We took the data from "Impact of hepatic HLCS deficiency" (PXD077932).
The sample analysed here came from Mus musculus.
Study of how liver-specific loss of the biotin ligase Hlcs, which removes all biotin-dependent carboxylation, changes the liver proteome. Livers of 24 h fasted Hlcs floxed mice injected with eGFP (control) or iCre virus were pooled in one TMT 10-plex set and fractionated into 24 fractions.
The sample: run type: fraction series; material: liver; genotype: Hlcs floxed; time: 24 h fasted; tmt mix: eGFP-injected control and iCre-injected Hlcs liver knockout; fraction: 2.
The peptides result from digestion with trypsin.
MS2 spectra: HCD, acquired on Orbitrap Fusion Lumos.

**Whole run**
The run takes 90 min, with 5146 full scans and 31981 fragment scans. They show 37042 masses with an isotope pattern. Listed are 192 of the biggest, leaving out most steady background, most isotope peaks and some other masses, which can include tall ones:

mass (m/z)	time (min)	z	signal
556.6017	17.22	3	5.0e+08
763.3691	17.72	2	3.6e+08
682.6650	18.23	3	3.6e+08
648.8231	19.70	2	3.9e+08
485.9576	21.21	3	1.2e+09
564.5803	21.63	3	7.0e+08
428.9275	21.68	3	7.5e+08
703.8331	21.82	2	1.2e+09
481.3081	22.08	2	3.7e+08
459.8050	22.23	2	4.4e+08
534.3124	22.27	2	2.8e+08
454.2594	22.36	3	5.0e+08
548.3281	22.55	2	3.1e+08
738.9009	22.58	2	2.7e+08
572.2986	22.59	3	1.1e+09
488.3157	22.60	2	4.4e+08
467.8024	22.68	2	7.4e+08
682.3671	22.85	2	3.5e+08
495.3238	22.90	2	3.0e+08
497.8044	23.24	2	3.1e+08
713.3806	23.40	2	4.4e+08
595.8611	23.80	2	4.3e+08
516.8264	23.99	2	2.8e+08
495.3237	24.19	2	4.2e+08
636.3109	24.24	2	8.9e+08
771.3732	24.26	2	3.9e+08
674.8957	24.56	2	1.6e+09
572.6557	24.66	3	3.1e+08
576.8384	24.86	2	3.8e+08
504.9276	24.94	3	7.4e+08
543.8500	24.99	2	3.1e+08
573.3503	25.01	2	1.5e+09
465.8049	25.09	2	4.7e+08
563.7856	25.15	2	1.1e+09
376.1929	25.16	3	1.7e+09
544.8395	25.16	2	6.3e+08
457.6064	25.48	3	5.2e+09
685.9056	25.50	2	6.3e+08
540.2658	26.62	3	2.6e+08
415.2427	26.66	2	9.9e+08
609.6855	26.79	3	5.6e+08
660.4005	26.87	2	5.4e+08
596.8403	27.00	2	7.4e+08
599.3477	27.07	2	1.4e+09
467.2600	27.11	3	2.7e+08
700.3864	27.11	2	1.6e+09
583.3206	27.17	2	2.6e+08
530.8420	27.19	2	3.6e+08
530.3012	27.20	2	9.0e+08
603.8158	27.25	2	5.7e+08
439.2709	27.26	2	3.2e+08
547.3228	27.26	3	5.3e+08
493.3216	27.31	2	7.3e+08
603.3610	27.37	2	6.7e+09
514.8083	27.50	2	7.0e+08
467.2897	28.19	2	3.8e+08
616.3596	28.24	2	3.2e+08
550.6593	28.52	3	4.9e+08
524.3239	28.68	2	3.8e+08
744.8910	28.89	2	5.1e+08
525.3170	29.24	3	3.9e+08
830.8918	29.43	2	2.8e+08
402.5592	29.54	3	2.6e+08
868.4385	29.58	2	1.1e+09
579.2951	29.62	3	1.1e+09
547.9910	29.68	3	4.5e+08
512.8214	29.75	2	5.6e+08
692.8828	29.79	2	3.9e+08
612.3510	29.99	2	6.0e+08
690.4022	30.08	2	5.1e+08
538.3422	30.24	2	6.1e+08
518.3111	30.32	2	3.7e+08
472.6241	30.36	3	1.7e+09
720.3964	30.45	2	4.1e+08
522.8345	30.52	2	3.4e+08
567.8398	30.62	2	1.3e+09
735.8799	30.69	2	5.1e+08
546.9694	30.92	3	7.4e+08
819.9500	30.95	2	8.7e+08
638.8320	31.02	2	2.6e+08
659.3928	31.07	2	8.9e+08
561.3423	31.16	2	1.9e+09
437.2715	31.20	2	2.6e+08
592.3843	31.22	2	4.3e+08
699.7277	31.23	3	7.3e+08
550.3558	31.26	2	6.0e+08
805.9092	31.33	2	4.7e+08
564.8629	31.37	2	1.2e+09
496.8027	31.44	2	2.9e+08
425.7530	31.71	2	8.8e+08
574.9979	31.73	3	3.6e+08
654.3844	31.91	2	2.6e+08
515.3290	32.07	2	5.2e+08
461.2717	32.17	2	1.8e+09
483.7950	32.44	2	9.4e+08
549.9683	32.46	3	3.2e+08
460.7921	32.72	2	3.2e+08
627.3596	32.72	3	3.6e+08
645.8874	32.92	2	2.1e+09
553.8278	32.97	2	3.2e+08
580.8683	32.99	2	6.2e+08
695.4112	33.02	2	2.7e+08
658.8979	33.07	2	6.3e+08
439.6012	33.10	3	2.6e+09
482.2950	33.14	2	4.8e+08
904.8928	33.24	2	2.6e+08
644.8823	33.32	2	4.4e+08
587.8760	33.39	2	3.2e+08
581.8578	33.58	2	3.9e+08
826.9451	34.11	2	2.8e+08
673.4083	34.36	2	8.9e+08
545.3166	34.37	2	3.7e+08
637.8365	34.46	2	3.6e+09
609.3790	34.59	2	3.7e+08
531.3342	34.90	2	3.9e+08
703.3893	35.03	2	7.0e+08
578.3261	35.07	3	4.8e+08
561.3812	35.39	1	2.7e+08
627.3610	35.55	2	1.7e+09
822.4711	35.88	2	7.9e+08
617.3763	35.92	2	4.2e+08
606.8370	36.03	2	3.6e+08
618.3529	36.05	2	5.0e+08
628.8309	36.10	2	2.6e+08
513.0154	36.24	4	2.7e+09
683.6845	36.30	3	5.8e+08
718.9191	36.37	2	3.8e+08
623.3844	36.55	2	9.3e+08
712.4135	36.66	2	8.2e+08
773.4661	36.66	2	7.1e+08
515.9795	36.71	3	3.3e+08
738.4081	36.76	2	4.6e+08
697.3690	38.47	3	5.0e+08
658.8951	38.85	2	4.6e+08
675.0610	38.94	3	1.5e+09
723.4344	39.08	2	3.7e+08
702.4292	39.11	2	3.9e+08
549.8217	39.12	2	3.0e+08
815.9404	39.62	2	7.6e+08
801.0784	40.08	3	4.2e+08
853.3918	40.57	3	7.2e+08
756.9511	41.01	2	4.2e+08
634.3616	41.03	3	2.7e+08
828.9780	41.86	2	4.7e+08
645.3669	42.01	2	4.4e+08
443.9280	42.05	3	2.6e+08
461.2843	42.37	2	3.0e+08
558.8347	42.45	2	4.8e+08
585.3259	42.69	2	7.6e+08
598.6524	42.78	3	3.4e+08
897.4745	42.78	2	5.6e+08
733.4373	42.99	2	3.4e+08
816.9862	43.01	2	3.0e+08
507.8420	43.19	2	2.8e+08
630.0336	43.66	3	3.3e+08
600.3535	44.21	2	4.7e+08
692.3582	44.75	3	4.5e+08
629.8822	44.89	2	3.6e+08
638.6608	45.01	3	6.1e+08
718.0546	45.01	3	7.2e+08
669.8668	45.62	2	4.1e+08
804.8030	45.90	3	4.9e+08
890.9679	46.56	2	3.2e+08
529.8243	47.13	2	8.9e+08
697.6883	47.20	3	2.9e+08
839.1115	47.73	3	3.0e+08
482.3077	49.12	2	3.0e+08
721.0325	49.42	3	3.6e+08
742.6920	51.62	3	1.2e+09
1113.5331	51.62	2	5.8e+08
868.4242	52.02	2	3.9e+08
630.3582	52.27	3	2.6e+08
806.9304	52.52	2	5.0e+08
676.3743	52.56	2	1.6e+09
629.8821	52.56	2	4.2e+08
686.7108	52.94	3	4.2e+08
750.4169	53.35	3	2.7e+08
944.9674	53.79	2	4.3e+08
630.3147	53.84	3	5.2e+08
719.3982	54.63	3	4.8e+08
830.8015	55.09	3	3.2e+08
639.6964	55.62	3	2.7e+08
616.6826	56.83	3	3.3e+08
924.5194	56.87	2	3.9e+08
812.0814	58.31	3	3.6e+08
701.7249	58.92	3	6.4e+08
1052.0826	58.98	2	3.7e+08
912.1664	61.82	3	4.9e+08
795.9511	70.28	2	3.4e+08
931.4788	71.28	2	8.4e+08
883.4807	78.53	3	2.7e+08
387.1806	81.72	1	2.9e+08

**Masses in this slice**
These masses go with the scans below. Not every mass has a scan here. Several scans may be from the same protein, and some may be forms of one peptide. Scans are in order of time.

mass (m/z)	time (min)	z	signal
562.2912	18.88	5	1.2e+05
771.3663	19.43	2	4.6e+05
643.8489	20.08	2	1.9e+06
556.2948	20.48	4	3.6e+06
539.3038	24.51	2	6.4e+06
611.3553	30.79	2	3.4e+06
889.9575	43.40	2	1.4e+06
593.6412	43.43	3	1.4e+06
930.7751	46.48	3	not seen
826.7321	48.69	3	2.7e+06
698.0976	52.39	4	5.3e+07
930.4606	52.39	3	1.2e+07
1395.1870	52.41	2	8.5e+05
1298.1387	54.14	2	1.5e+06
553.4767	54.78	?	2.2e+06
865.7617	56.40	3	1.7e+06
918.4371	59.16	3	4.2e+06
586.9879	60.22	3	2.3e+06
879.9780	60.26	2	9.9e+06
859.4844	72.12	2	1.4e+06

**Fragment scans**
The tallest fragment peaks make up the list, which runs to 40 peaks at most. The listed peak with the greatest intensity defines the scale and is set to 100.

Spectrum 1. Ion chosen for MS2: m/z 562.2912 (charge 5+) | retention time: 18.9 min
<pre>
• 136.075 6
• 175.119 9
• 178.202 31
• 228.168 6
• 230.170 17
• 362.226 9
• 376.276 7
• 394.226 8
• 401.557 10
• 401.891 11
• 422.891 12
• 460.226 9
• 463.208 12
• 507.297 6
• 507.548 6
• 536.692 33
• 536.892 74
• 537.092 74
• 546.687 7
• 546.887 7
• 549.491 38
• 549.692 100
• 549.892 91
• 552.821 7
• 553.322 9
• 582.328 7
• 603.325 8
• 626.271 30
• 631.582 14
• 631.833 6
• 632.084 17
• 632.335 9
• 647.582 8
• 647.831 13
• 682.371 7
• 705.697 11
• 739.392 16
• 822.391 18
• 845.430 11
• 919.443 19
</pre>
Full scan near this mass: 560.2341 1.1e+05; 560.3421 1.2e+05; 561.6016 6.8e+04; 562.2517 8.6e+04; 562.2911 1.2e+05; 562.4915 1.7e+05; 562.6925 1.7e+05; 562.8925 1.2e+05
Suggested sequence: (+229.16)-RPM(+15.99)GQM(+15.99)RPDNSK(+229.16)PPVYGAC(+57.02)R, probability 0.90
Fragment ions:
<pre>
• 136.075 6 [immonium Y]
• 175.119 9 [y1]
• 178.202 31 [unknown]
• 228.168 6 [unknown]
• 230.170 17 [cleaved tag]
• 362.226 9 [unknown]
• 376.276 7 [unknown]
• 394.226 8 [unknown]
• 401.557 10 [unknown]
• 401.891 11 [unknown]
• 422.891 12 [unknown]
• 460.226 9 [y8^2]
• 463.208 12 [y4]
• 507.297 6 [unknown]
• 507.548 6 [unknown]
• 536.692 33 [unknown]
• 536.892 74 [unknown]
• 537.092 74 [unknown]
• 546.687 7 [unknown]
• 546.887 7 [unknown]
• 549.491 38 [p-CH4SO^5]
• 549.692 100 [p-CH4SO^5 13C]
• 549.892 91 [p-CH4SO^5 13C2]
• 552.821 7 [unknown]
• 553.322 9 [unknown]
• 582.328 7 [unknown]
• 603.325 8 [unknown]
• 626.271 30 [y5]
• 631.582 14 [unknown]
• 631.833 6 [unknown]
• 632.084 17 [unknown]
• 632.335 9 [unknown]
• 647.582 8 [unknown]
• 647.831 13 [unknown]
• 682.371 7 [y10^2]
• 705.697 11 [unknown]
• 739.392 16 [y11^2]
• 822.391 18 [y7]
• 845.430 11 [y13^2]
• 919.443 19 [y8]
</pre>

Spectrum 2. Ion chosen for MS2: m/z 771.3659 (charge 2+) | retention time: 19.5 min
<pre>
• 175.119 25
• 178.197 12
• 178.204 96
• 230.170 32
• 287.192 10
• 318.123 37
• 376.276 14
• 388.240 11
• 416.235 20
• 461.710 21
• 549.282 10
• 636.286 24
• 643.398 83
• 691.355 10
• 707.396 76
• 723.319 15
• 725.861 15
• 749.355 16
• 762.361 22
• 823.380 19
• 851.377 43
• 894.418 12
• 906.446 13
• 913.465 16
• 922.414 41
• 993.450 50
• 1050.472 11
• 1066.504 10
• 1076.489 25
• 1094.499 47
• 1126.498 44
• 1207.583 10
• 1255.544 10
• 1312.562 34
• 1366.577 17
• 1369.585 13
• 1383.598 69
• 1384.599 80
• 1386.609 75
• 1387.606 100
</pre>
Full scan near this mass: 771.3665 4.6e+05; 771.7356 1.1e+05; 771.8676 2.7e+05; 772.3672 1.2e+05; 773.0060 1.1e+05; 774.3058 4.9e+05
Suggested sequence: (+229.16)-GEGM(+31.99)SQAATIC(+57.02)R, probability 0.85
Fragment ions:
<pre>
• 175.119 25 [y1]
• 178.197 12 [unknown]
• 178.204 96 [unknown]
• 230.170 32 [cleaved tag]
• 287.192 10 [b1]
• 318.123 37 [y2-NH3]
• 376.276 14 [unknown]
• 388.240 11 [a2]
• 416.235 20 [b2]
• 461.710 21 [unknown]
• 549.282 10 [y4]
• 636.286 24 [b4]
• 643.398 83 [unknown]
• 691.355 10 [y6]
• 707.396 76 [unknown]
• 723.319 15 [b5]
• 725.861 15 [unknown]
• 749.355 16 [unknown]
• 762.361 22 [p-H2O^2]
• 823.380 19 [a6]
• 851.377 43 [b6]
• 894.418 12 [a7]
• 906.446 13 [y8]
• 913.465 16 [unknown]
• 922.414 41 [b7]
• 993.450 50 [b8]
• 1050.472 11 [unknown]
• 1066.504 10 [a9]
• 1076.489 25 [b9-H2O]
• 1094.499 47 [b9]
• 1126.498 44 [y10]
• 1207.583 10 [b10]
• 1255.544 10 [y11]
• 1312.562 34 [unknown]
• 1366.577 17 [unknown]
• 1369.585 13 [unknown]
• 1383.598 69 [unknown]
• 1384.599 80 [unknown]
• 1386.609 75 [unknown]
• 1387.606 100 [unknown]
</pre>

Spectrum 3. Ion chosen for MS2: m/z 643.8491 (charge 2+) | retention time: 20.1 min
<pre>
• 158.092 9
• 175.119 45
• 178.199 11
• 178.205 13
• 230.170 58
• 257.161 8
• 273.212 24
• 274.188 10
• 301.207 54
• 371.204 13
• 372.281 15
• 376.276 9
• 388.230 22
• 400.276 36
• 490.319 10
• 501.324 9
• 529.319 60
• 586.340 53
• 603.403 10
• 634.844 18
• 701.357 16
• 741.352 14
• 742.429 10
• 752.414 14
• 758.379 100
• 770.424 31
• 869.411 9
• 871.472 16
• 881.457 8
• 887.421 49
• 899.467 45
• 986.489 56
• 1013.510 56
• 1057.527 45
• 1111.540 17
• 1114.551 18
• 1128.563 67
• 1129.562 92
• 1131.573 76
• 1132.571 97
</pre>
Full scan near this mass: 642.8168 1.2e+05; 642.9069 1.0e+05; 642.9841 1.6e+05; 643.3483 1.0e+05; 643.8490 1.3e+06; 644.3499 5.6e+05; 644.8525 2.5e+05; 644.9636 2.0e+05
Suggested sequence: (+229.16)-AVEGPSENVR, probability 0.99
Fragment ions:
<pre>
• 158.092 9 [y1-NH3]
• 175.119 45 [y1]
• 178.199 11 [unknown]
• 178.205 13 [unknown]
• 230.170 58 [cleaved tag]
• 257.161 8 [y2-NH3]
• 273.212 24 [a1]
• 274.188 10 [y2]
• 301.207 54 [b1]
• 371.204 13 [y3-NH3]
• 372.281 15 [a2]
• 376.276 9 [unknown]
• 388.230 22 [y3]
• 400.276 36 [b2]
• 490.319 10 [unknown]
• 501.324 9 [a3]
• 529.319 60 [b3]
• 586.340 53 [b4]
• 603.403 10 [unknown]
• 634.844 18 [p-H2O^2]
• 701.357 16 [y6]
• 741.352 14 [y7-NH3]
• 742.429 10 [a6]
• 752.414 14 [b6-H2O]
• 758.379 100 [y7]
• 770.424 31 [b6]
• 869.411 9 [y8-H2O]
• 871.472 16 [a7]
• 881.457 8 [b7-H2O]
• 887.421 49 [y8]
• 899.467 45 [b7]
• 986.489 56 [y9]
• 1013.510 56 [b8]
• 1057.527 45 [unknown]
• 1111.540 17 [unknown]
• 1114.551 18 [unknown]
• 1128.563 67 [unknown]
• 1129.562 92 [unknown]
• 1131.573 76 [unknown]
• 1132.571 97 [unknown]
</pre>

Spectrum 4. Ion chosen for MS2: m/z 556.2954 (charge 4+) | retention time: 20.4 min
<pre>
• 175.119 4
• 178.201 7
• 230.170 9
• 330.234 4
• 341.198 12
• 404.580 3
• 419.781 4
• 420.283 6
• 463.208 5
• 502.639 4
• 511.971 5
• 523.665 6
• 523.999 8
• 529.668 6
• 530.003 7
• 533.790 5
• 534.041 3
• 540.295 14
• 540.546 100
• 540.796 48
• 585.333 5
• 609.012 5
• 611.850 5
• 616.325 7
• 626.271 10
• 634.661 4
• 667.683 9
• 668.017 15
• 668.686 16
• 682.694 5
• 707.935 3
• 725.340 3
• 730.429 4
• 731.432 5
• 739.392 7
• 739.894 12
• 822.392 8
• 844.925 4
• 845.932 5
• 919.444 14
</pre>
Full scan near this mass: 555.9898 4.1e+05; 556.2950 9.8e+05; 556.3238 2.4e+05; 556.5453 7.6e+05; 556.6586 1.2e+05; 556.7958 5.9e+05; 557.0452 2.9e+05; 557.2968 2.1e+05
Compared with scan 1, this peptide measures about 585.27 Da lighter. Shared peaks include that scan's y1, y4, y5, y7, y8 and y11^2.
Suggested sequence: (+229.16)-M(+15.99)RPDNSK(+229.16)PPVYGAC(+57.02)R, probability 0.90
Fragment ions:
<pre>
• 175.119 4 [y1]
• 178.201 7 [unknown]
• 230.170 9 [cleaved tag]
• 330.234 4 [unknown]
• 341.198 12 [unknown]
• 404.580 3 [unknown]
• 419.781 4 [unknown]
• 420.283 6 [unknown]
• 463.208 5 [y4]
• 502.639 4 [unknown]
• 511.971 5 [unknown]
• 523.665 6 [unknown]
• 523.999 8 [unknown]
• 529.668 6 [unknown]
• 530.003 7 [unknown]
• 533.790 5 [unknown]
• 534.041 3 [unknown]
• 540.295 14 [p-CH4SO^4]
• 540.546 100 [unknown]
• 540.796 48 [unknown]
• 585.333 5 [unknown]
• 609.012 5 [unknown]
• 611.850 5 [unknown]
• 616.325 7 [unknown]
• 626.271 10 [y5]
• 634.661 4 [unknown]
• 667.683 9 [unknown]
• 668.017 15 [unknown]
• 668.686 16 [unknown]
• 682.694 5 [unknown]
• 707.935 3 [unknown]
• 725.340 3 [y6]
• 730.429 4 [unknown]
• 731.432 5 [unknown]
• 739.392 7 [y11^2]
• 739.894 12 [y11^2 13C]
• 822.392 8 [y7]
• 844.925 4 [unknown]
• 845.932 5 [unknown]
• 919.444 14 [y8]
</pre>

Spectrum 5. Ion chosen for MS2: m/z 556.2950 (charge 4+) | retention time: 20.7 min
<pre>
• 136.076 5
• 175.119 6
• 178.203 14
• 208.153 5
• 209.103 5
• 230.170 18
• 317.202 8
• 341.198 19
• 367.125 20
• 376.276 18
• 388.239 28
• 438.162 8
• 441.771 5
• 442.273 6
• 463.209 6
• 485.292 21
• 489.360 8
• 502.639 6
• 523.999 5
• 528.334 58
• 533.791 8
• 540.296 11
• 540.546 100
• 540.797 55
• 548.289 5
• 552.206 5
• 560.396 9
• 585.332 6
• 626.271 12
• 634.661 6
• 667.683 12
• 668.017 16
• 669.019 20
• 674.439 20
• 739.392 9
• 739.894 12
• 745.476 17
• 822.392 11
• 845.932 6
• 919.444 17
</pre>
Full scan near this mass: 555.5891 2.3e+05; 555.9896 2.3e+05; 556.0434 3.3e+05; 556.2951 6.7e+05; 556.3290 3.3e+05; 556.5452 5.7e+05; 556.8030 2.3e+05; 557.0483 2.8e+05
The same precursor as scan 4 and at about the same time. The peaks in common include scan 4's y1, y4, y5, y7, y8 and y11^2.
Suggested sequence: (+229.16)-M(+15.99)RPDNSK(+229.16)PPVYGAC(+57.02)R, probability 0.90
Fragment ions:
<pre>
• 136.076 5 [immonium Y]
• 175.119 6 [y1]
• 178.203 14 [unknown]
• 208.153 5 [unknown]
• 209.103 5 [unknown]
• 230.170 18 [cleaved tag]
• 317.202 8 [unknown]
• 341.198 19 [unknown]
• 367.125 20 [unknown]
• 376.276 18 [unknown]
• 388.239 28 [unknown]
• 438.162 8 [unknown]
• 441.771 5 [unknown]
• 442.273 6 [unknown]
• 463.209 6 [y4]
• 485.292 21 [unknown]
• 489.360 8 [unknown]
• 502.639 6 [unknown]
• 523.999 5 [unknown]
• 528.334 58 [unknown]
• 533.791 8 [unknown]
• 540.296 11 [p-CH4SO^4]
• 540.546 100 [unknown]
• 540.797 55 [unknown]
• 548.289 5 [unknown]
• 552.206 5 [unknown]
• 560.396 9 [unknown]
• 585.332 6 [unknown]
• 626.271 12 [y5]
• 634.661 6 [unknown]
• 667.683 12 [unknown]
• 668.017 16 [unknown]
• 669.019 20 [unknown]
• 674.439 20 [unknown]
• 739.392 9 [y11^2]
• 739.894 12 [y11^2 13C]
• 745.476 17 [unknown]
• 822.392 11 [y7]
• 845.932 6 [unknown]
• 919.444 17 [y8]
</pre>

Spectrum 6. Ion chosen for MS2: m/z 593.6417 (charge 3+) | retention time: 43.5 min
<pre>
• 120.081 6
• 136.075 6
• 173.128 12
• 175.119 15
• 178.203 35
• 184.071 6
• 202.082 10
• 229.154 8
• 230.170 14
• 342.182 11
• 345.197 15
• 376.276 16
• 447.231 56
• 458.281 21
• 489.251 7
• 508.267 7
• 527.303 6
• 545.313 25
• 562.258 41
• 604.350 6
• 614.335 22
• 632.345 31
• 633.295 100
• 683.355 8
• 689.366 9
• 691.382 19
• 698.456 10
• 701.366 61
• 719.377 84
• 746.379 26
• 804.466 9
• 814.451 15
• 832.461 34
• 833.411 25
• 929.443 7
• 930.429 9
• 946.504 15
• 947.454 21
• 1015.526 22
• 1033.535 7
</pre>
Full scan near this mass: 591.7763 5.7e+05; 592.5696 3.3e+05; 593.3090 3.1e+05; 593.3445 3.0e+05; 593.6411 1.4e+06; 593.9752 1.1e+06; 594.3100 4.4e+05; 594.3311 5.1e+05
Suggested sequence: (+229.16)-DISSSLNSLADSNAR, probability 0.99
Fragment ions:
<pre>
• 120.081 6 [unknown]
• 136.075 6 [unknown]
• 173.128 12 [unknown]
• 175.119 15 [y1]
• 178.203 35 [unknown]
• 184.071 6 [int. NS-H2O]
• 202.082 10 [int. NS]
• 229.154 8 [unknown]
• 230.170 14 [cleaved tag]
• 342.182 11 [unknown]
• 345.197 15 [b1]
• 376.276 16 [unknown]
• 447.231 56 [y4]
• 458.281 21 [b2]
• 489.251 7 [unknown]
• 508.267 7 [unknown]
• 527.303 6 [b3-H2O]
• 545.313 25 [b3]
• 562.258 41 [y5]
• 604.350 6 [a4]
• 614.335 22 [b4-H2O]
• 632.345 31 [b4]
• 633.295 100 [y6]
• 683.355 8 [unknown]
• 689.366 9 [unknown]
• 691.382 19 [a5]
• 698.456 10 [unknown]
• 701.366 61 [b5-H2O]
• 719.377 84 [b5]
• 746.379 26 [y7]
• 804.466 9 [a6]
• 814.451 15 [b6-H2O]
• 832.461 34 [b6]
• 833.411 25 [y8]
• 929.443 7 [y9-H2O]
• 930.429 9 [y9-NH3]
• 946.504 15 [b7]
• 947.454 21 [y9]
• 1015.526 22 [b8-H2O]
• 1033.535 7 [b8]
</pre>

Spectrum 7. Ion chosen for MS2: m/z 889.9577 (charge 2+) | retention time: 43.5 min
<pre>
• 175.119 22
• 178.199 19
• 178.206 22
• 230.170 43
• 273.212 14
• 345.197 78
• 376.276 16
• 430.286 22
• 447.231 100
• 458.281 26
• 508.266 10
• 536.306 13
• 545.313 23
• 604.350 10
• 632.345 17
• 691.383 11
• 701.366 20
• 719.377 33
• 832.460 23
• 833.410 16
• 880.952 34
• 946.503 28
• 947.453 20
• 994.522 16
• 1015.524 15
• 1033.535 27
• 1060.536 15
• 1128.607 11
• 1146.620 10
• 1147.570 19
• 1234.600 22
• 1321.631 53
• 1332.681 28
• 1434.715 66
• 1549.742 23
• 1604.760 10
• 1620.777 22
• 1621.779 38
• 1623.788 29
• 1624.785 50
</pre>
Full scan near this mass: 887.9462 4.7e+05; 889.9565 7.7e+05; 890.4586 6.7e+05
The same neutral mass as scan 6, in a different charge state and at about the same time. The peaks in common include that scan's b5, b6, b7, b8, y1, y4, y8 and y9.
Suggested sequence: (+229.16)-DISSSLNSLADSNAR, probability 0.99
Fragment ions:
<pre>
• 175.119 22 [y1]
• 178.199 19 [unknown]
• 178.206 22 [unknown]
• 230.170 43 [cleaved tag]
• 273.212 14 [unknown]
• 345.197 78 [b1]
• 376.276 16 [unknown]
• 430.286 22 [a2]
• 447.231 100 [y4]
• 458.281 26 [b2]
• 508.266 10 [unknown]
• 536.306 13 [unknown]
• 545.313 23 [b3]
• 604.350 10 [a4]
• 632.345 17 [b4]
• 691.383 11 [a5]
• 701.366 20 [b5-H2O]
• 719.377 33 [b5]
• 832.460 23 [b6]
• 833.410 16 [y8]
• 880.952 34 [p-H2O^2]
• 946.503 28 [b7]
• 947.453 20 [y9]
• 994.522 16 [unknown]
• 1015.524 15 [b8-H2O]
• 1033.535 27 [b8]
• 1060.536 15 [y10]
• 1128.607 11 [b9-H2O]
• 1146.620 10 [b9]
• 1147.570 19 [y11]
• 1234.600 22 [y12]
• 1321.631 53 [y13]
• 1332.681 28 [b11]
• 1434.715 66 [y14]
• 1549.742 23 [unknown]
• 1604.760 10 [unknown]
• 1620.777 22 [unknown]
• 1621.779 38 [unknown]
• 1623.788 29 [unknown]
• 1624.785 50 [unknown]
</pre>

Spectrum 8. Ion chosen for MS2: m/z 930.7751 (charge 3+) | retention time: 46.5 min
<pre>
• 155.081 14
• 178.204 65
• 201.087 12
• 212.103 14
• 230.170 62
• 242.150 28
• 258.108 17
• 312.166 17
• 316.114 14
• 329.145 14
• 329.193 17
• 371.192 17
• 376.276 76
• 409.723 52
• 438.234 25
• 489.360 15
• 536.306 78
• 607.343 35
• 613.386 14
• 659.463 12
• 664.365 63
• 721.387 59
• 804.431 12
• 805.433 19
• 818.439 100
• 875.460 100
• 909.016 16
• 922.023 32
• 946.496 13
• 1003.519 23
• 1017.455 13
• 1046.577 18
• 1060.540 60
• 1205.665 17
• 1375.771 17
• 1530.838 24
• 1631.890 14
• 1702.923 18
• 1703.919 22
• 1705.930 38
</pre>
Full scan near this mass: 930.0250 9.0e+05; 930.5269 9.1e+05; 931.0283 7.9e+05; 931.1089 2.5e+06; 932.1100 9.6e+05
Suggested sequence: LQEALDAEM(+15.99)LEDEAGVGGAGPGGAC(+57.02)K(+229.16), probability 0.99
Fragment ions:
<pre>
• 155.081 14 [int. GP]
• 178.204 65 [unknown]
• 201.087 12 [int. EA]
• 212.103 14 [int. GPG]
• 230.170 62 [cleaved tag]
• 242.150 28 [b2]
• 258.108 17 [int. QE]
• 312.166 17 [unknown]
• 316.114 14 [int. DAE]
• 329.145 14 [int. QEA]
• 329.193 17 [unknown]
• 371.192 17 [b3]
• 376.276 76 [y1]
• 409.723 52 [y6^2]
• 438.234 25 [y7^2]
• 489.360 15 [unknown]
• 536.306 78 [y2]
• 607.343 35 [y3]
• 613.386 14 [unknown]
• 659.463 12 [unknown]
• 664.365 63 [y4]
• 721.387 59 [y5]
• 804.431 12 [unknown]
• 805.433 19 [unknown]
• 818.439 100 [y6]
• 875.460 100 [y7]
• 909.016 16 [unknown]
• 922.023 32 [unknown]
• 946.496 13 [y8]
• 1003.519 23 [y9]
• 1017.455 13 [b9]
• 1046.577 18 [unknown]
• 1060.540 60 [y10]
• 1205.665 17 [unknown]
• 1375.771 17 [unknown]
• 1530.838 24 [unknown]
• 1631.890 14 [unknown]
• 1702.923 18 [unknown]
• 1703.919 22 [unknown]
• 1705.930 38 [unknown]
</pre>

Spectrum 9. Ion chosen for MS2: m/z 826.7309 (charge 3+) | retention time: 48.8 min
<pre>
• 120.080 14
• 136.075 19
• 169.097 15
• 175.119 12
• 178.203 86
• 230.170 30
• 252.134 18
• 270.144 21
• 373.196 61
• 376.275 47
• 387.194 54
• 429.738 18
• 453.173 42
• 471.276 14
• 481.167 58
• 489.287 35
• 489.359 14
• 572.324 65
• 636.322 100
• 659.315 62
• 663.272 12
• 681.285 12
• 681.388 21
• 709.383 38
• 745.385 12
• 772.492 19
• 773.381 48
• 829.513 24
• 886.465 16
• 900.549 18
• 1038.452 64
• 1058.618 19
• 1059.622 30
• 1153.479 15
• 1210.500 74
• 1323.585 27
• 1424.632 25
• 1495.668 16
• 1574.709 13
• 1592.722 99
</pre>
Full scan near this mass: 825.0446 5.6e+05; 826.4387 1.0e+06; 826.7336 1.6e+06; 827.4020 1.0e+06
Suggested sequence: (+229.16)-SATM(+15.99)HLPATIGDYTDFYSSR, probability 0.99
Fragment ions:
<pre>
• 120.080 14 [immonium F]
• 136.075 19 [immonium Y]
• 169.097 15 [int. PA]
• 175.119 12 [y1]
• 178.203 86 [unknown]
• 230.170 30 [cleaved tag]
• 252.134 18 [int. PAT-H2O]
• 270.144 21 [int. PAT]
• 373.196 61 [unknown]
• 376.275 47 [unknown]
• 387.194 54 [b5^2]
• 429.738 18 [unknown]
• 453.173 42 [unknown]
• 471.276 14 [b3-H2O]
• 481.167 58 [unknown]
• 489.287 35 [b3]
• 489.359 14 [unknown]
• 572.324 65 [b4-CH4SO]
• 636.322 100 [b4]
• 659.315 62 [y5]
• 663.272 12 [unknown]
• 681.285 12 [unknown]
• 681.388 21 [unknown]
• 709.383 38 [b5-CH4SO]
• 745.385 12 [a5]
• 772.492 19 [unknown]
• 773.381 48 [b5]
• 829.513 24 [unknown]
• 886.465 16 [b6]
• 900.549 18 [unknown]
• 1038.452 64 [y8]
• 1058.618 19 [unknown]
• 1059.622 30 [unknown]
• 1153.479 15 [y9]
• 1210.500 74 [y10]
• 1323.585 27 [y11]
• 1424.632 25 [y12]
• 1495.668 16 [y13]
• 1574.709 13 [y14-H2O]
• 1592.722 99 [y14]
</pre>

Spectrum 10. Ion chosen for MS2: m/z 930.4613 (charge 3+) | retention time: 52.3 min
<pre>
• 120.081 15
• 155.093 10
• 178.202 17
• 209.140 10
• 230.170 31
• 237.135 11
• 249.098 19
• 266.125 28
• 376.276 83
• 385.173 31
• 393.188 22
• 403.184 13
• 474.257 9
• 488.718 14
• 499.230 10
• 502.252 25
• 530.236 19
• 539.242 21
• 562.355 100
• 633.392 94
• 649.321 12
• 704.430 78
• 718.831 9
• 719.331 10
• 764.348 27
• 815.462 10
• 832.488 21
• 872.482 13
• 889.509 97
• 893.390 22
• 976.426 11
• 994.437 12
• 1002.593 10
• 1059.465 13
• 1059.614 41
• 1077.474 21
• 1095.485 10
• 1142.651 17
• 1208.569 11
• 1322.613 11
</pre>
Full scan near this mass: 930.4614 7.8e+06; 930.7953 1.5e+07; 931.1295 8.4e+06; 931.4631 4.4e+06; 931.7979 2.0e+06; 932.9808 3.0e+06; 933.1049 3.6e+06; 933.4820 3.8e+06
Suggested sequence: HQHVFDETTLNNFM(+15.99)GLGQAAWK(+229.16), probability 0.99
Fragment ions:
<pre>
• 120.081 15 [immonium F]
• 155.093 10 [unknown]
• 178.202 17 [unknown]
• 209.140 10 [int. HV-CO]
• 230.170 31 [cleaved tag]
• 237.135 11 [int. HV]
• 249.098 19 [b2-NH3]
• 266.125 28 [b2]
• 376.276 83 [y1]
• 385.173 31 [b3-H2O]
• 393.188 22 [unknown]
• 403.184 13 [b3]
• 474.257 9 [a4]
• 488.718 14 [b8-H2O^2]
• 499.230 10 [int. HVFD]
• 502.252 25 [b4]
• 530.236 19 [unknown]
• 539.242 21 [b9-H2O^2]
• 562.355 100 [y2]
• 633.392 94 [y3]
• 649.321 12 [b5]
• 704.430 78 [y4]
• 718.831 9 [b12^2]
• 719.331 10 [b12^2 13C]
• 764.348 27 [b6]
• 815.462 10 [y5-NH3]
• 832.488 21 [y5]
• 872.482 13 [y6-NH3]
• 889.509 97 [y6]
• 893.390 22 [b7]
• 976.426 11 [b8-H2O]
• 994.437 12 [b8]
• 1002.593 10 [y7]
• 1059.465 13 [unknown]
• 1059.614 41 [y8]
• 1077.474 21 [b9-H2O]
• 1095.485 10 [b9]
• 1142.651 17 [y9-CH4SO]
• 1208.569 11 [b10]
• 1322.613 11 [b11]
</pre>

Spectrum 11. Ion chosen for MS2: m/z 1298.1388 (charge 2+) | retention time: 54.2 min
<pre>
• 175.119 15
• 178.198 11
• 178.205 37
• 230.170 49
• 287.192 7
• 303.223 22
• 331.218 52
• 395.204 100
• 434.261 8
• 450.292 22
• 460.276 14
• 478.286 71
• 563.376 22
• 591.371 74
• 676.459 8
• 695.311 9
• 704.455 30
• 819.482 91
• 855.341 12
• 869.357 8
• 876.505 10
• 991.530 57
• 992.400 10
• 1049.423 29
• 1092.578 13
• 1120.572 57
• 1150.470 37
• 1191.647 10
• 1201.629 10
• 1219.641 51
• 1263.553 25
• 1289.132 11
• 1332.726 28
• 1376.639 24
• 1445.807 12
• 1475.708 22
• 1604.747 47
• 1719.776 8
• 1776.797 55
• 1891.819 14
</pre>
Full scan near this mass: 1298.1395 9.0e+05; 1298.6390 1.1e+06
Suggested sequence: (+229.16)-TFLLDGDEVIITGHC(+57.02)QGDGYR, probability 0.99
Fragment ions:
<pre>
• 175.119 15 [y1]
• 178.198 11 [unknown]
• 178.205 37 [unknown]
• 230.170 49 [cleaved tag]
• 287.192 7 [unknown]
• 303.223 22 [a1]
• 331.218 52 [b1]
• 395.204 100 [y3]
• 434.261 8 [unknown]
• 450.292 22 [a2]
• 460.276 14 [b2-H2O]
• 478.286 71 [b2]
• 563.376 22 [a3]
• 591.371 74 [b3]
• 676.459 8 [a4]
• 695.311 9 [y6]
• 704.455 30 [b4]
• 819.482 91 [b5]
• 855.341 12 [y7]
• 869.357 8 [unknown]
• 876.505 10 [b6]
• 991.530 57 [b7]
• 992.400 10 [y8]
• 1049.423 29 [y9]
• 1092.578 13 [a8]
• 1120.572 57 [b8]
• 1150.470 37 [y10]
• 1191.647 10 [a9]
• 1201.629 10 [b9-H2O]
• 1219.641 51 [b9]
• 1263.553 25 [y11]
• 1289.132 11 [p-H2O^2]
• 1332.726 28 [b10]
• 1376.639 24 [y12]
• 1445.807 12 [b11]
• 1475.708 22 [y13]
• 1604.747 47 [y14]
• 1719.776 8 [y15]
• 1776.797 55 [y16]
• 1891.819 14 [y17]
</pre>

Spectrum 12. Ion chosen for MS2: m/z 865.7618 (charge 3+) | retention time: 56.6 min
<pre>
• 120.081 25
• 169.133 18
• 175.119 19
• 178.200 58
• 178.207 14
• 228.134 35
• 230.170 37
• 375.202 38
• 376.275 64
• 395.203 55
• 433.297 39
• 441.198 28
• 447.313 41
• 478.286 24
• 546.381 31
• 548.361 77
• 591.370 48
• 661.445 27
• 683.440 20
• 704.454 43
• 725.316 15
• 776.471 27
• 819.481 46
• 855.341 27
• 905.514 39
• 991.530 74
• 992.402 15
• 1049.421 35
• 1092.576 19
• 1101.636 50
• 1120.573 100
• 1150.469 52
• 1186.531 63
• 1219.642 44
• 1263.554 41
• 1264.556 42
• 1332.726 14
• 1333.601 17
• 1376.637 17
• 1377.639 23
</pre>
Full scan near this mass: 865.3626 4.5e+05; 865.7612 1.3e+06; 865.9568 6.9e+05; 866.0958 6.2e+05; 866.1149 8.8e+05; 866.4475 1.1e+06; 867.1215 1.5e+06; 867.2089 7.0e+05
The same neutral mass as scan 11, in a different charge state, but 2 min later. The peaks in common include scan 11's y1, y3, y7, y8, y9, y10, y11 and y12.
Suggested sequence: (+229.16)-TFLLDGDEVIITGHC(+57.02)QGDGYR, probability 0.99
Fragment ions:
<pre>
• 120.081 25 [immonium F]
• 169.133 18 [unknown]
• 175.119 19 [y1]
• 178.200 58 [unknown]
• 178.207 14 [unknown]
• 228.134 35 [unknown]
• 230.170 37 [cleaved tag]
• 375.202 38 [unknown]
• 376.275 64 [unknown]
• 395.203 55 [y3]
• 433.297 39 [unknown]
• 441.198 28 [unknown]
• 447.313 41 [unknown]
• 478.286 24 [b2]
• 546.381 31 [unknown]
• 548.361 77 [unknown]
• 591.370 48 [b3]
• 661.445 27 [unknown]
• 683.440 20 [unknown]
• 704.454 43 [b4]
• 725.316 15 [unknown]
• 776.471 27 [unknown]
• 819.481 46 [b5]
• 855.341 27 [y7]
• 905.514 39 [unknown]
• 991.530 74 [b7]
• 992.402 15 [y8]
• 1049.421 35 [y9]
• 1092.576 19 [a8]
• 1101.636 50 [unknown]
• 1120.573 100 [b8]
• 1150.469 52 [y10]
• 1186.531 63 [unknown]
• 1219.642 44 [b9]
• 1263.554 41 [y11]
• 1264.556 42 [y11 13C]
• 1332.726 14 [b10]
• 1333.601 17 [unknown]
• 1376.637 17 [y12]
• 1377.639 23 [y12 13C]
</pre>

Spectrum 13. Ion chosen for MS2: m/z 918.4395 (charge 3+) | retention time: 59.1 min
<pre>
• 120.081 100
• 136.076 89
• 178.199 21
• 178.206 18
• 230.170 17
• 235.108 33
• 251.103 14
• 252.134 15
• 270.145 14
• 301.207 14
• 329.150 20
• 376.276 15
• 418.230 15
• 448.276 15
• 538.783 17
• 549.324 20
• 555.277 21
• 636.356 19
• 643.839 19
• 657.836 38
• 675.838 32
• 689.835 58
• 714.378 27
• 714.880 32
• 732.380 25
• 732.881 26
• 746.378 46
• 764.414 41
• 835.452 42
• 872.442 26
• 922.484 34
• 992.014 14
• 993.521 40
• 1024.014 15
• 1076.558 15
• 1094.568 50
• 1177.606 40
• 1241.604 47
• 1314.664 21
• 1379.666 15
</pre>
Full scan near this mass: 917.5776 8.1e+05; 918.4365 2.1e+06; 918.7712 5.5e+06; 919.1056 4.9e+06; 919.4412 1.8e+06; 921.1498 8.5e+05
Suggested sequence: (+229.16)-AFTSQASATM(+15.99)HLPATIGDYTDFY, probability 0.99
Fragment ions:
<pre>
• 120.081 100 [immonium F]
• 136.076 89 [immonium Y]
• 178.199 21 [unknown]
• 178.206 18 [unknown]
• 230.170 17 [cleaved tag]
• 235.108 33 [unknown]
• 251.103 14 [unknown]
• 252.134 15 [int. PAT-H2O]
• 270.145 14 [int. PAT]
• 301.207 14 [b1]
• 329.150 20 [y2]
• 376.276 15 [unknown]
• 418.230 15 [unknown]
• 448.276 15 [b2]
• 538.783 17 [unknown]
• 549.324 20 [b3]
• 555.277 21 [int. PATIGD]
• 636.356 19 [b4]
• 643.839 19 [unknown]
• 657.836 38 [unknown]
• 675.838 32 [unknown]
• 689.835 58 [b11^2]
• 714.378 27 [unknown]
• 714.880 32 [unknown]
• 732.380 25 [unknown]
• 732.881 26 [unknown]
• 746.378 46 [b12^2]
• 764.414 41 [b5]
• 835.452 42 [b6]
• 872.442 26 [unknown]
• 922.484 34 [b7]
• 992.014 14 [unknown]
• 993.521 40 [b8]
• 1024.014 15 [unknown]
• 1076.558 15 [b9-H2O]
• 1094.568 50 [b9]
• 1177.606 40 [b10-CH4SO]
• 1241.604 47 [b10]
• 1314.664 21 [b11-CH4SO]
• 1379.666 15 [unknown]
</pre>

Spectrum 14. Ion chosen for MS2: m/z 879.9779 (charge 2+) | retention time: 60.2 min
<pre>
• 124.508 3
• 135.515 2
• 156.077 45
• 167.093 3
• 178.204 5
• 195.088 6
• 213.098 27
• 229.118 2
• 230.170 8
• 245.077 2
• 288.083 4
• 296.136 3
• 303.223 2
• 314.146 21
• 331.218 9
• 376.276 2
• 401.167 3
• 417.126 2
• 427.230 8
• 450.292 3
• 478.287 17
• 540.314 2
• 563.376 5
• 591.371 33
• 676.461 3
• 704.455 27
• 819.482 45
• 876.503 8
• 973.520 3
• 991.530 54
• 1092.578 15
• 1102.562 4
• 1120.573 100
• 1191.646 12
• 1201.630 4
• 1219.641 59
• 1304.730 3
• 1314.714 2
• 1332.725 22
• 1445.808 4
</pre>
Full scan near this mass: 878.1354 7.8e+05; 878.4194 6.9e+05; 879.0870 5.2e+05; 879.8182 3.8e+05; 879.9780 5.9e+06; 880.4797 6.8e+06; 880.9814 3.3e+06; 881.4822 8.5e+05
Relative to scan 11, the neutral mass is about 836.32 Da lighter. The peaks in common include that scan's b4, b5, b6, b7, b8, b9, b10 and b11. Moved by the same mass: scan 11's y8 to 156.077 (y1 here), y9 to 213.098 (y2 here), y10 to 314.146 (y3 here), y11 to 427.230 (y4 here), y12 to 540.314 (y5 here).
Suggested sequence: (+229.16)-TFLLDGDEVIITGH, probability 0.99
Fragment ions:
<pre>
• 124.508 3 [unknown]
• 135.515 2 [unknown]
• 156.077 45 [y1]
• 167.093 3 [unknown]
• 178.204 5 [unknown]
• 195.088 6 [y2-H2O]
• 213.098 27 [y2]
• 229.118 2 [int. LD]
• 230.170 8 [cleaved tag]
• 245.077 2 [int. DE]
• 288.083 4 [int. DGD]
• 296.136 3 [y3-H2O]
• 303.223 2 [a1]
• 314.146 21 [y3]
• 331.218 9 [b1]
• 376.276 2 [unknown]
• 401.167 3 [int. LDGD]
• 417.126 2 [int. DGDE]
• 427.230 8 [y4]
• 450.292 3 [a2]
• 478.287 17 [b2]
• 540.314 2 [y5]
• 563.376 5 [a3]
• 591.371 33 [b3]
• 676.461 3 [a4]
• 704.455 27 [b4]
• 819.482 45 [b5]
• 876.503 8 [b6]
• 973.520 3 [b7-H2O]
• 991.530 54 [b7]
• 1092.578 15 [a8]
• 1102.562 4 [b8-H2O]
• 1120.573 100 [b8]
• 1191.646 12 [a9]
• 1201.630 4 [b9-H2O]
• 1219.641 59 [b9]
• 1304.730 3 [a10]
• 1314.714 2 [b10-H2O]
• 1332.725 22 [b10]
• 1445.808 4 [b11]
</pre>

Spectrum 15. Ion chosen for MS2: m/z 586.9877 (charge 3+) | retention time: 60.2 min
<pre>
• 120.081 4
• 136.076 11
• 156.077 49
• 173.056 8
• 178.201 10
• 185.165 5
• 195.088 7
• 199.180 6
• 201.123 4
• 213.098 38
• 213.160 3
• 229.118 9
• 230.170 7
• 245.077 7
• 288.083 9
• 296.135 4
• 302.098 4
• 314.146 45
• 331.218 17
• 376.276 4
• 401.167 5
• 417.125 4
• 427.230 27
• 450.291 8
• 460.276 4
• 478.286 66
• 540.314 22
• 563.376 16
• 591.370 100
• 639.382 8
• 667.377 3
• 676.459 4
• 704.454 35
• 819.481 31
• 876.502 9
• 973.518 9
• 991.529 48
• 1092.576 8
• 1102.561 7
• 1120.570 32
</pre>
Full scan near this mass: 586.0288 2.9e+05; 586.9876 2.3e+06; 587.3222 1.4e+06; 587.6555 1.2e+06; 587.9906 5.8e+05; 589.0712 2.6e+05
The same neutral mass as scan 14, in a different charge state and at about the same time. Recurring here: scan 14's b6, b7, b8, y1, y2, y3, y4 and y5.
Suggested sequence: (+229.16)-TFLLDGDEVIITGH, probability 0.99
Fragment ions:
<pre>
• 120.081 4 [immonium F]
• 136.076 11 [unknown]
• 156.077 49 [y1]
• 173.056 8 [int. DG]
• 178.201 10 [unknown]
• 185.165 5 [int. VI-CO]
• 195.088 7 [y2-H2O]
• 199.180 6 [unknown]
• 201.123 4 [int. LD-CO]
• 213.098 38 [y2]
• 213.160 3 [int. VI]
• 229.118 9 [int. LD]
• 230.170 7 [cleaved tag]
• 245.077 7 [int. DE]
• 288.083 9 [int. DGD]
• 296.135 4 [y3-H2O]
• 302.098 4 [int. GDE]
• 314.146 45 [y3]
• 331.218 17 [b1]
• 376.276 4 [unknown]
• 401.167 5 [int. LDGD]
• 417.125 4 [int. DGDE]
• 427.230 27 [y4]
• 450.291 8 [a2]
• 460.276 4 [b2-H2O]
• 478.286 66 [b2]
• 540.314 22 [y5]
• 563.376 16 [a3]
• 591.370 100 [b3]
• 639.382 8 [y6]
• 667.377 3 [unknown]
• 676.459 4 [a4]
• 704.454 35 [b4]
• 819.481 31 [b5]
• 876.502 9 [b6]
• 973.518 9 [b7-H2O]
• 991.529 48 [b7]
• 1092.576 8 [a8]
• 1102.561 7 [b8-H2O]
• 1120.570 32 [b8]
</pre>

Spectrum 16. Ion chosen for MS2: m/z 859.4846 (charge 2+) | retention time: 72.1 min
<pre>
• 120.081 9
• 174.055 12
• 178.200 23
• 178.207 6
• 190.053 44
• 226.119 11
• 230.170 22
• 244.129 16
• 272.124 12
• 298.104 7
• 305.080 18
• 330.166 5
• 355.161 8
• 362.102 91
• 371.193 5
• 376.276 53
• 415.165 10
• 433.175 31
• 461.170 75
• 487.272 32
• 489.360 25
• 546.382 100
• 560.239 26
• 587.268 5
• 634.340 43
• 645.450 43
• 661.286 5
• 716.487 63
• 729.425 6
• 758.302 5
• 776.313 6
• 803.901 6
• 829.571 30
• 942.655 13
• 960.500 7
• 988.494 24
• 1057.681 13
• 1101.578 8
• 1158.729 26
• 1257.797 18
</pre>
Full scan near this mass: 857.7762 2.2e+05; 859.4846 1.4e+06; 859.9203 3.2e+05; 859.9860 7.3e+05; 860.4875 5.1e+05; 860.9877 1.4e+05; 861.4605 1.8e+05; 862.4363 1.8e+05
Suggested sequence: (+42.01)-M(+15.99)DGVVTDLIAVGLK(+229.16), probability 0.99
Fragment ions:
<pre>
• 120.081 9 [unknown]
• 174.055 12 [unknown]
• 178.200 23 [unknown]
• 178.207 6 [unknown]
• 190.053 44 [b1]
• 226.119 11 [unknown]
• 230.170 22 [cleaved tag]
• 244.129 16 [unknown]
• 272.124 12 [int. DGV]
• 298.104 7 [b3-CH4SO]
• 305.080 18 [b2]
• 330.166 5 [int. TDL]
• 355.161 8 [unknown]
• 362.102 91 [b3]
• 371.193 5 [int. DGVV]
• 376.276 53 [y1]
• 415.165 10 [unknown]
• 433.175 31 [a4]
• 461.170 75 [b4]
• 487.272 32 [unknown]
• 489.360 25 [y2]
• 546.382 100 [y3]
• 560.239 26 [b5]
• 587.268 5 [unknown]
• 634.340 43 [unknown]
• 645.450 43 [y4]
• 661.286 5 [b6]
• 716.487 63 [y5]
• 729.425 6 [unknown]
• 758.302 5 [b7-H2O]
• 776.313 6 [b7]
• 803.901 6 [unknown]
• 829.571 30 [y6]
• 942.655 13 [y7]
• 960.500 7 [unknown]
• 988.494 24 [unknown]
• 1057.681 13 [y8]
• 1101.578 8 [unknown]
• 1158.729 26 [y9]
• 1257.797 18 [y10]
</pre>

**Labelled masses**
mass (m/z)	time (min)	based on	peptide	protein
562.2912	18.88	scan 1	(+229.16)-RPM(+15.99)GQM(+15.99)RPDNSK(+229.16)PPVYGAC(+57.02)R	Fah
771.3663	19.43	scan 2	(+229.16)-GEGM(+31.99)SQAATIC(+57.02)R	Fah
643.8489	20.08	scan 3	(+229.16)-AVEGPSENVR	Uqcrc1
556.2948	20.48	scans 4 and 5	(+229.16)-M(+15.99)RPDNSK(+229.16)PPVYGAC(+57.02)R	Fah
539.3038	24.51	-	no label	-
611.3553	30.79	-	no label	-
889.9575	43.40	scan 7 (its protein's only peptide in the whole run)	(+229.16)-DISSSLNSLADSNAR	Mta2 (rests on one peptide)
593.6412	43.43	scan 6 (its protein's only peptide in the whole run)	(+229.16)-DISSSLNSLADSNAR	Mta2 (rests on one peptide)
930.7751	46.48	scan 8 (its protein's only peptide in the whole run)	LQEALDAEM(+15.99)LEDEAGVGGAGPGGAC(+57.02)K(+229.16)	Hnrnpul2 (rests on one peptide)
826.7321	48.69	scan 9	(+229.16)-SATM(+15.99)HLPATIGDYTDFYSSR	Fah
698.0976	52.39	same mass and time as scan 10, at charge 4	HQHVFDETTLNNFM(+15.99)GLGQAAWK(+229.16)	Fah
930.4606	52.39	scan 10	HQHVFDETTLNNFM(+15.99)GLGQAAWK(+229.16)	Fah
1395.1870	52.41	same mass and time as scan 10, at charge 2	HQHVFDETTLNNFM(+15.99)GLGQAAWK(+229.16)	Fah
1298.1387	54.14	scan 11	(+229.16)-TFLLDGDEVIITGHC(+57.02)QGDGYR	Fah
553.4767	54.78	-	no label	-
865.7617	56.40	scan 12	(+229.16)-TFLLDGDEVIITGHC(+57.02)QGDGYR	Fah
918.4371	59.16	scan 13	(+229.16)-AFTSQASATM(+15.99)HLPATIGDYTDFY	Fah
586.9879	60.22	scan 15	(+229.16)-TFLLDGDEVIITGH	Fah
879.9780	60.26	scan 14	(+229.16)-TFLLDGDEVIITGH	Fah
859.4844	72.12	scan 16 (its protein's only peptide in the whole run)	(+42.01)-M(+15.99)DGVVTDLIAVGLK(+229.16)	Ptbp3 (rests on one peptide)

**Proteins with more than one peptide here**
- Scans 1, 2, 4, 5, 9, 10, 11, 12, 13, 14 and 15: 8 peptides of Fumarylacetoacetase (Fah, P35505). These scans cover residues 58-79, 106-131, 175-194, 305-316 and 382-402 of its 419 residues.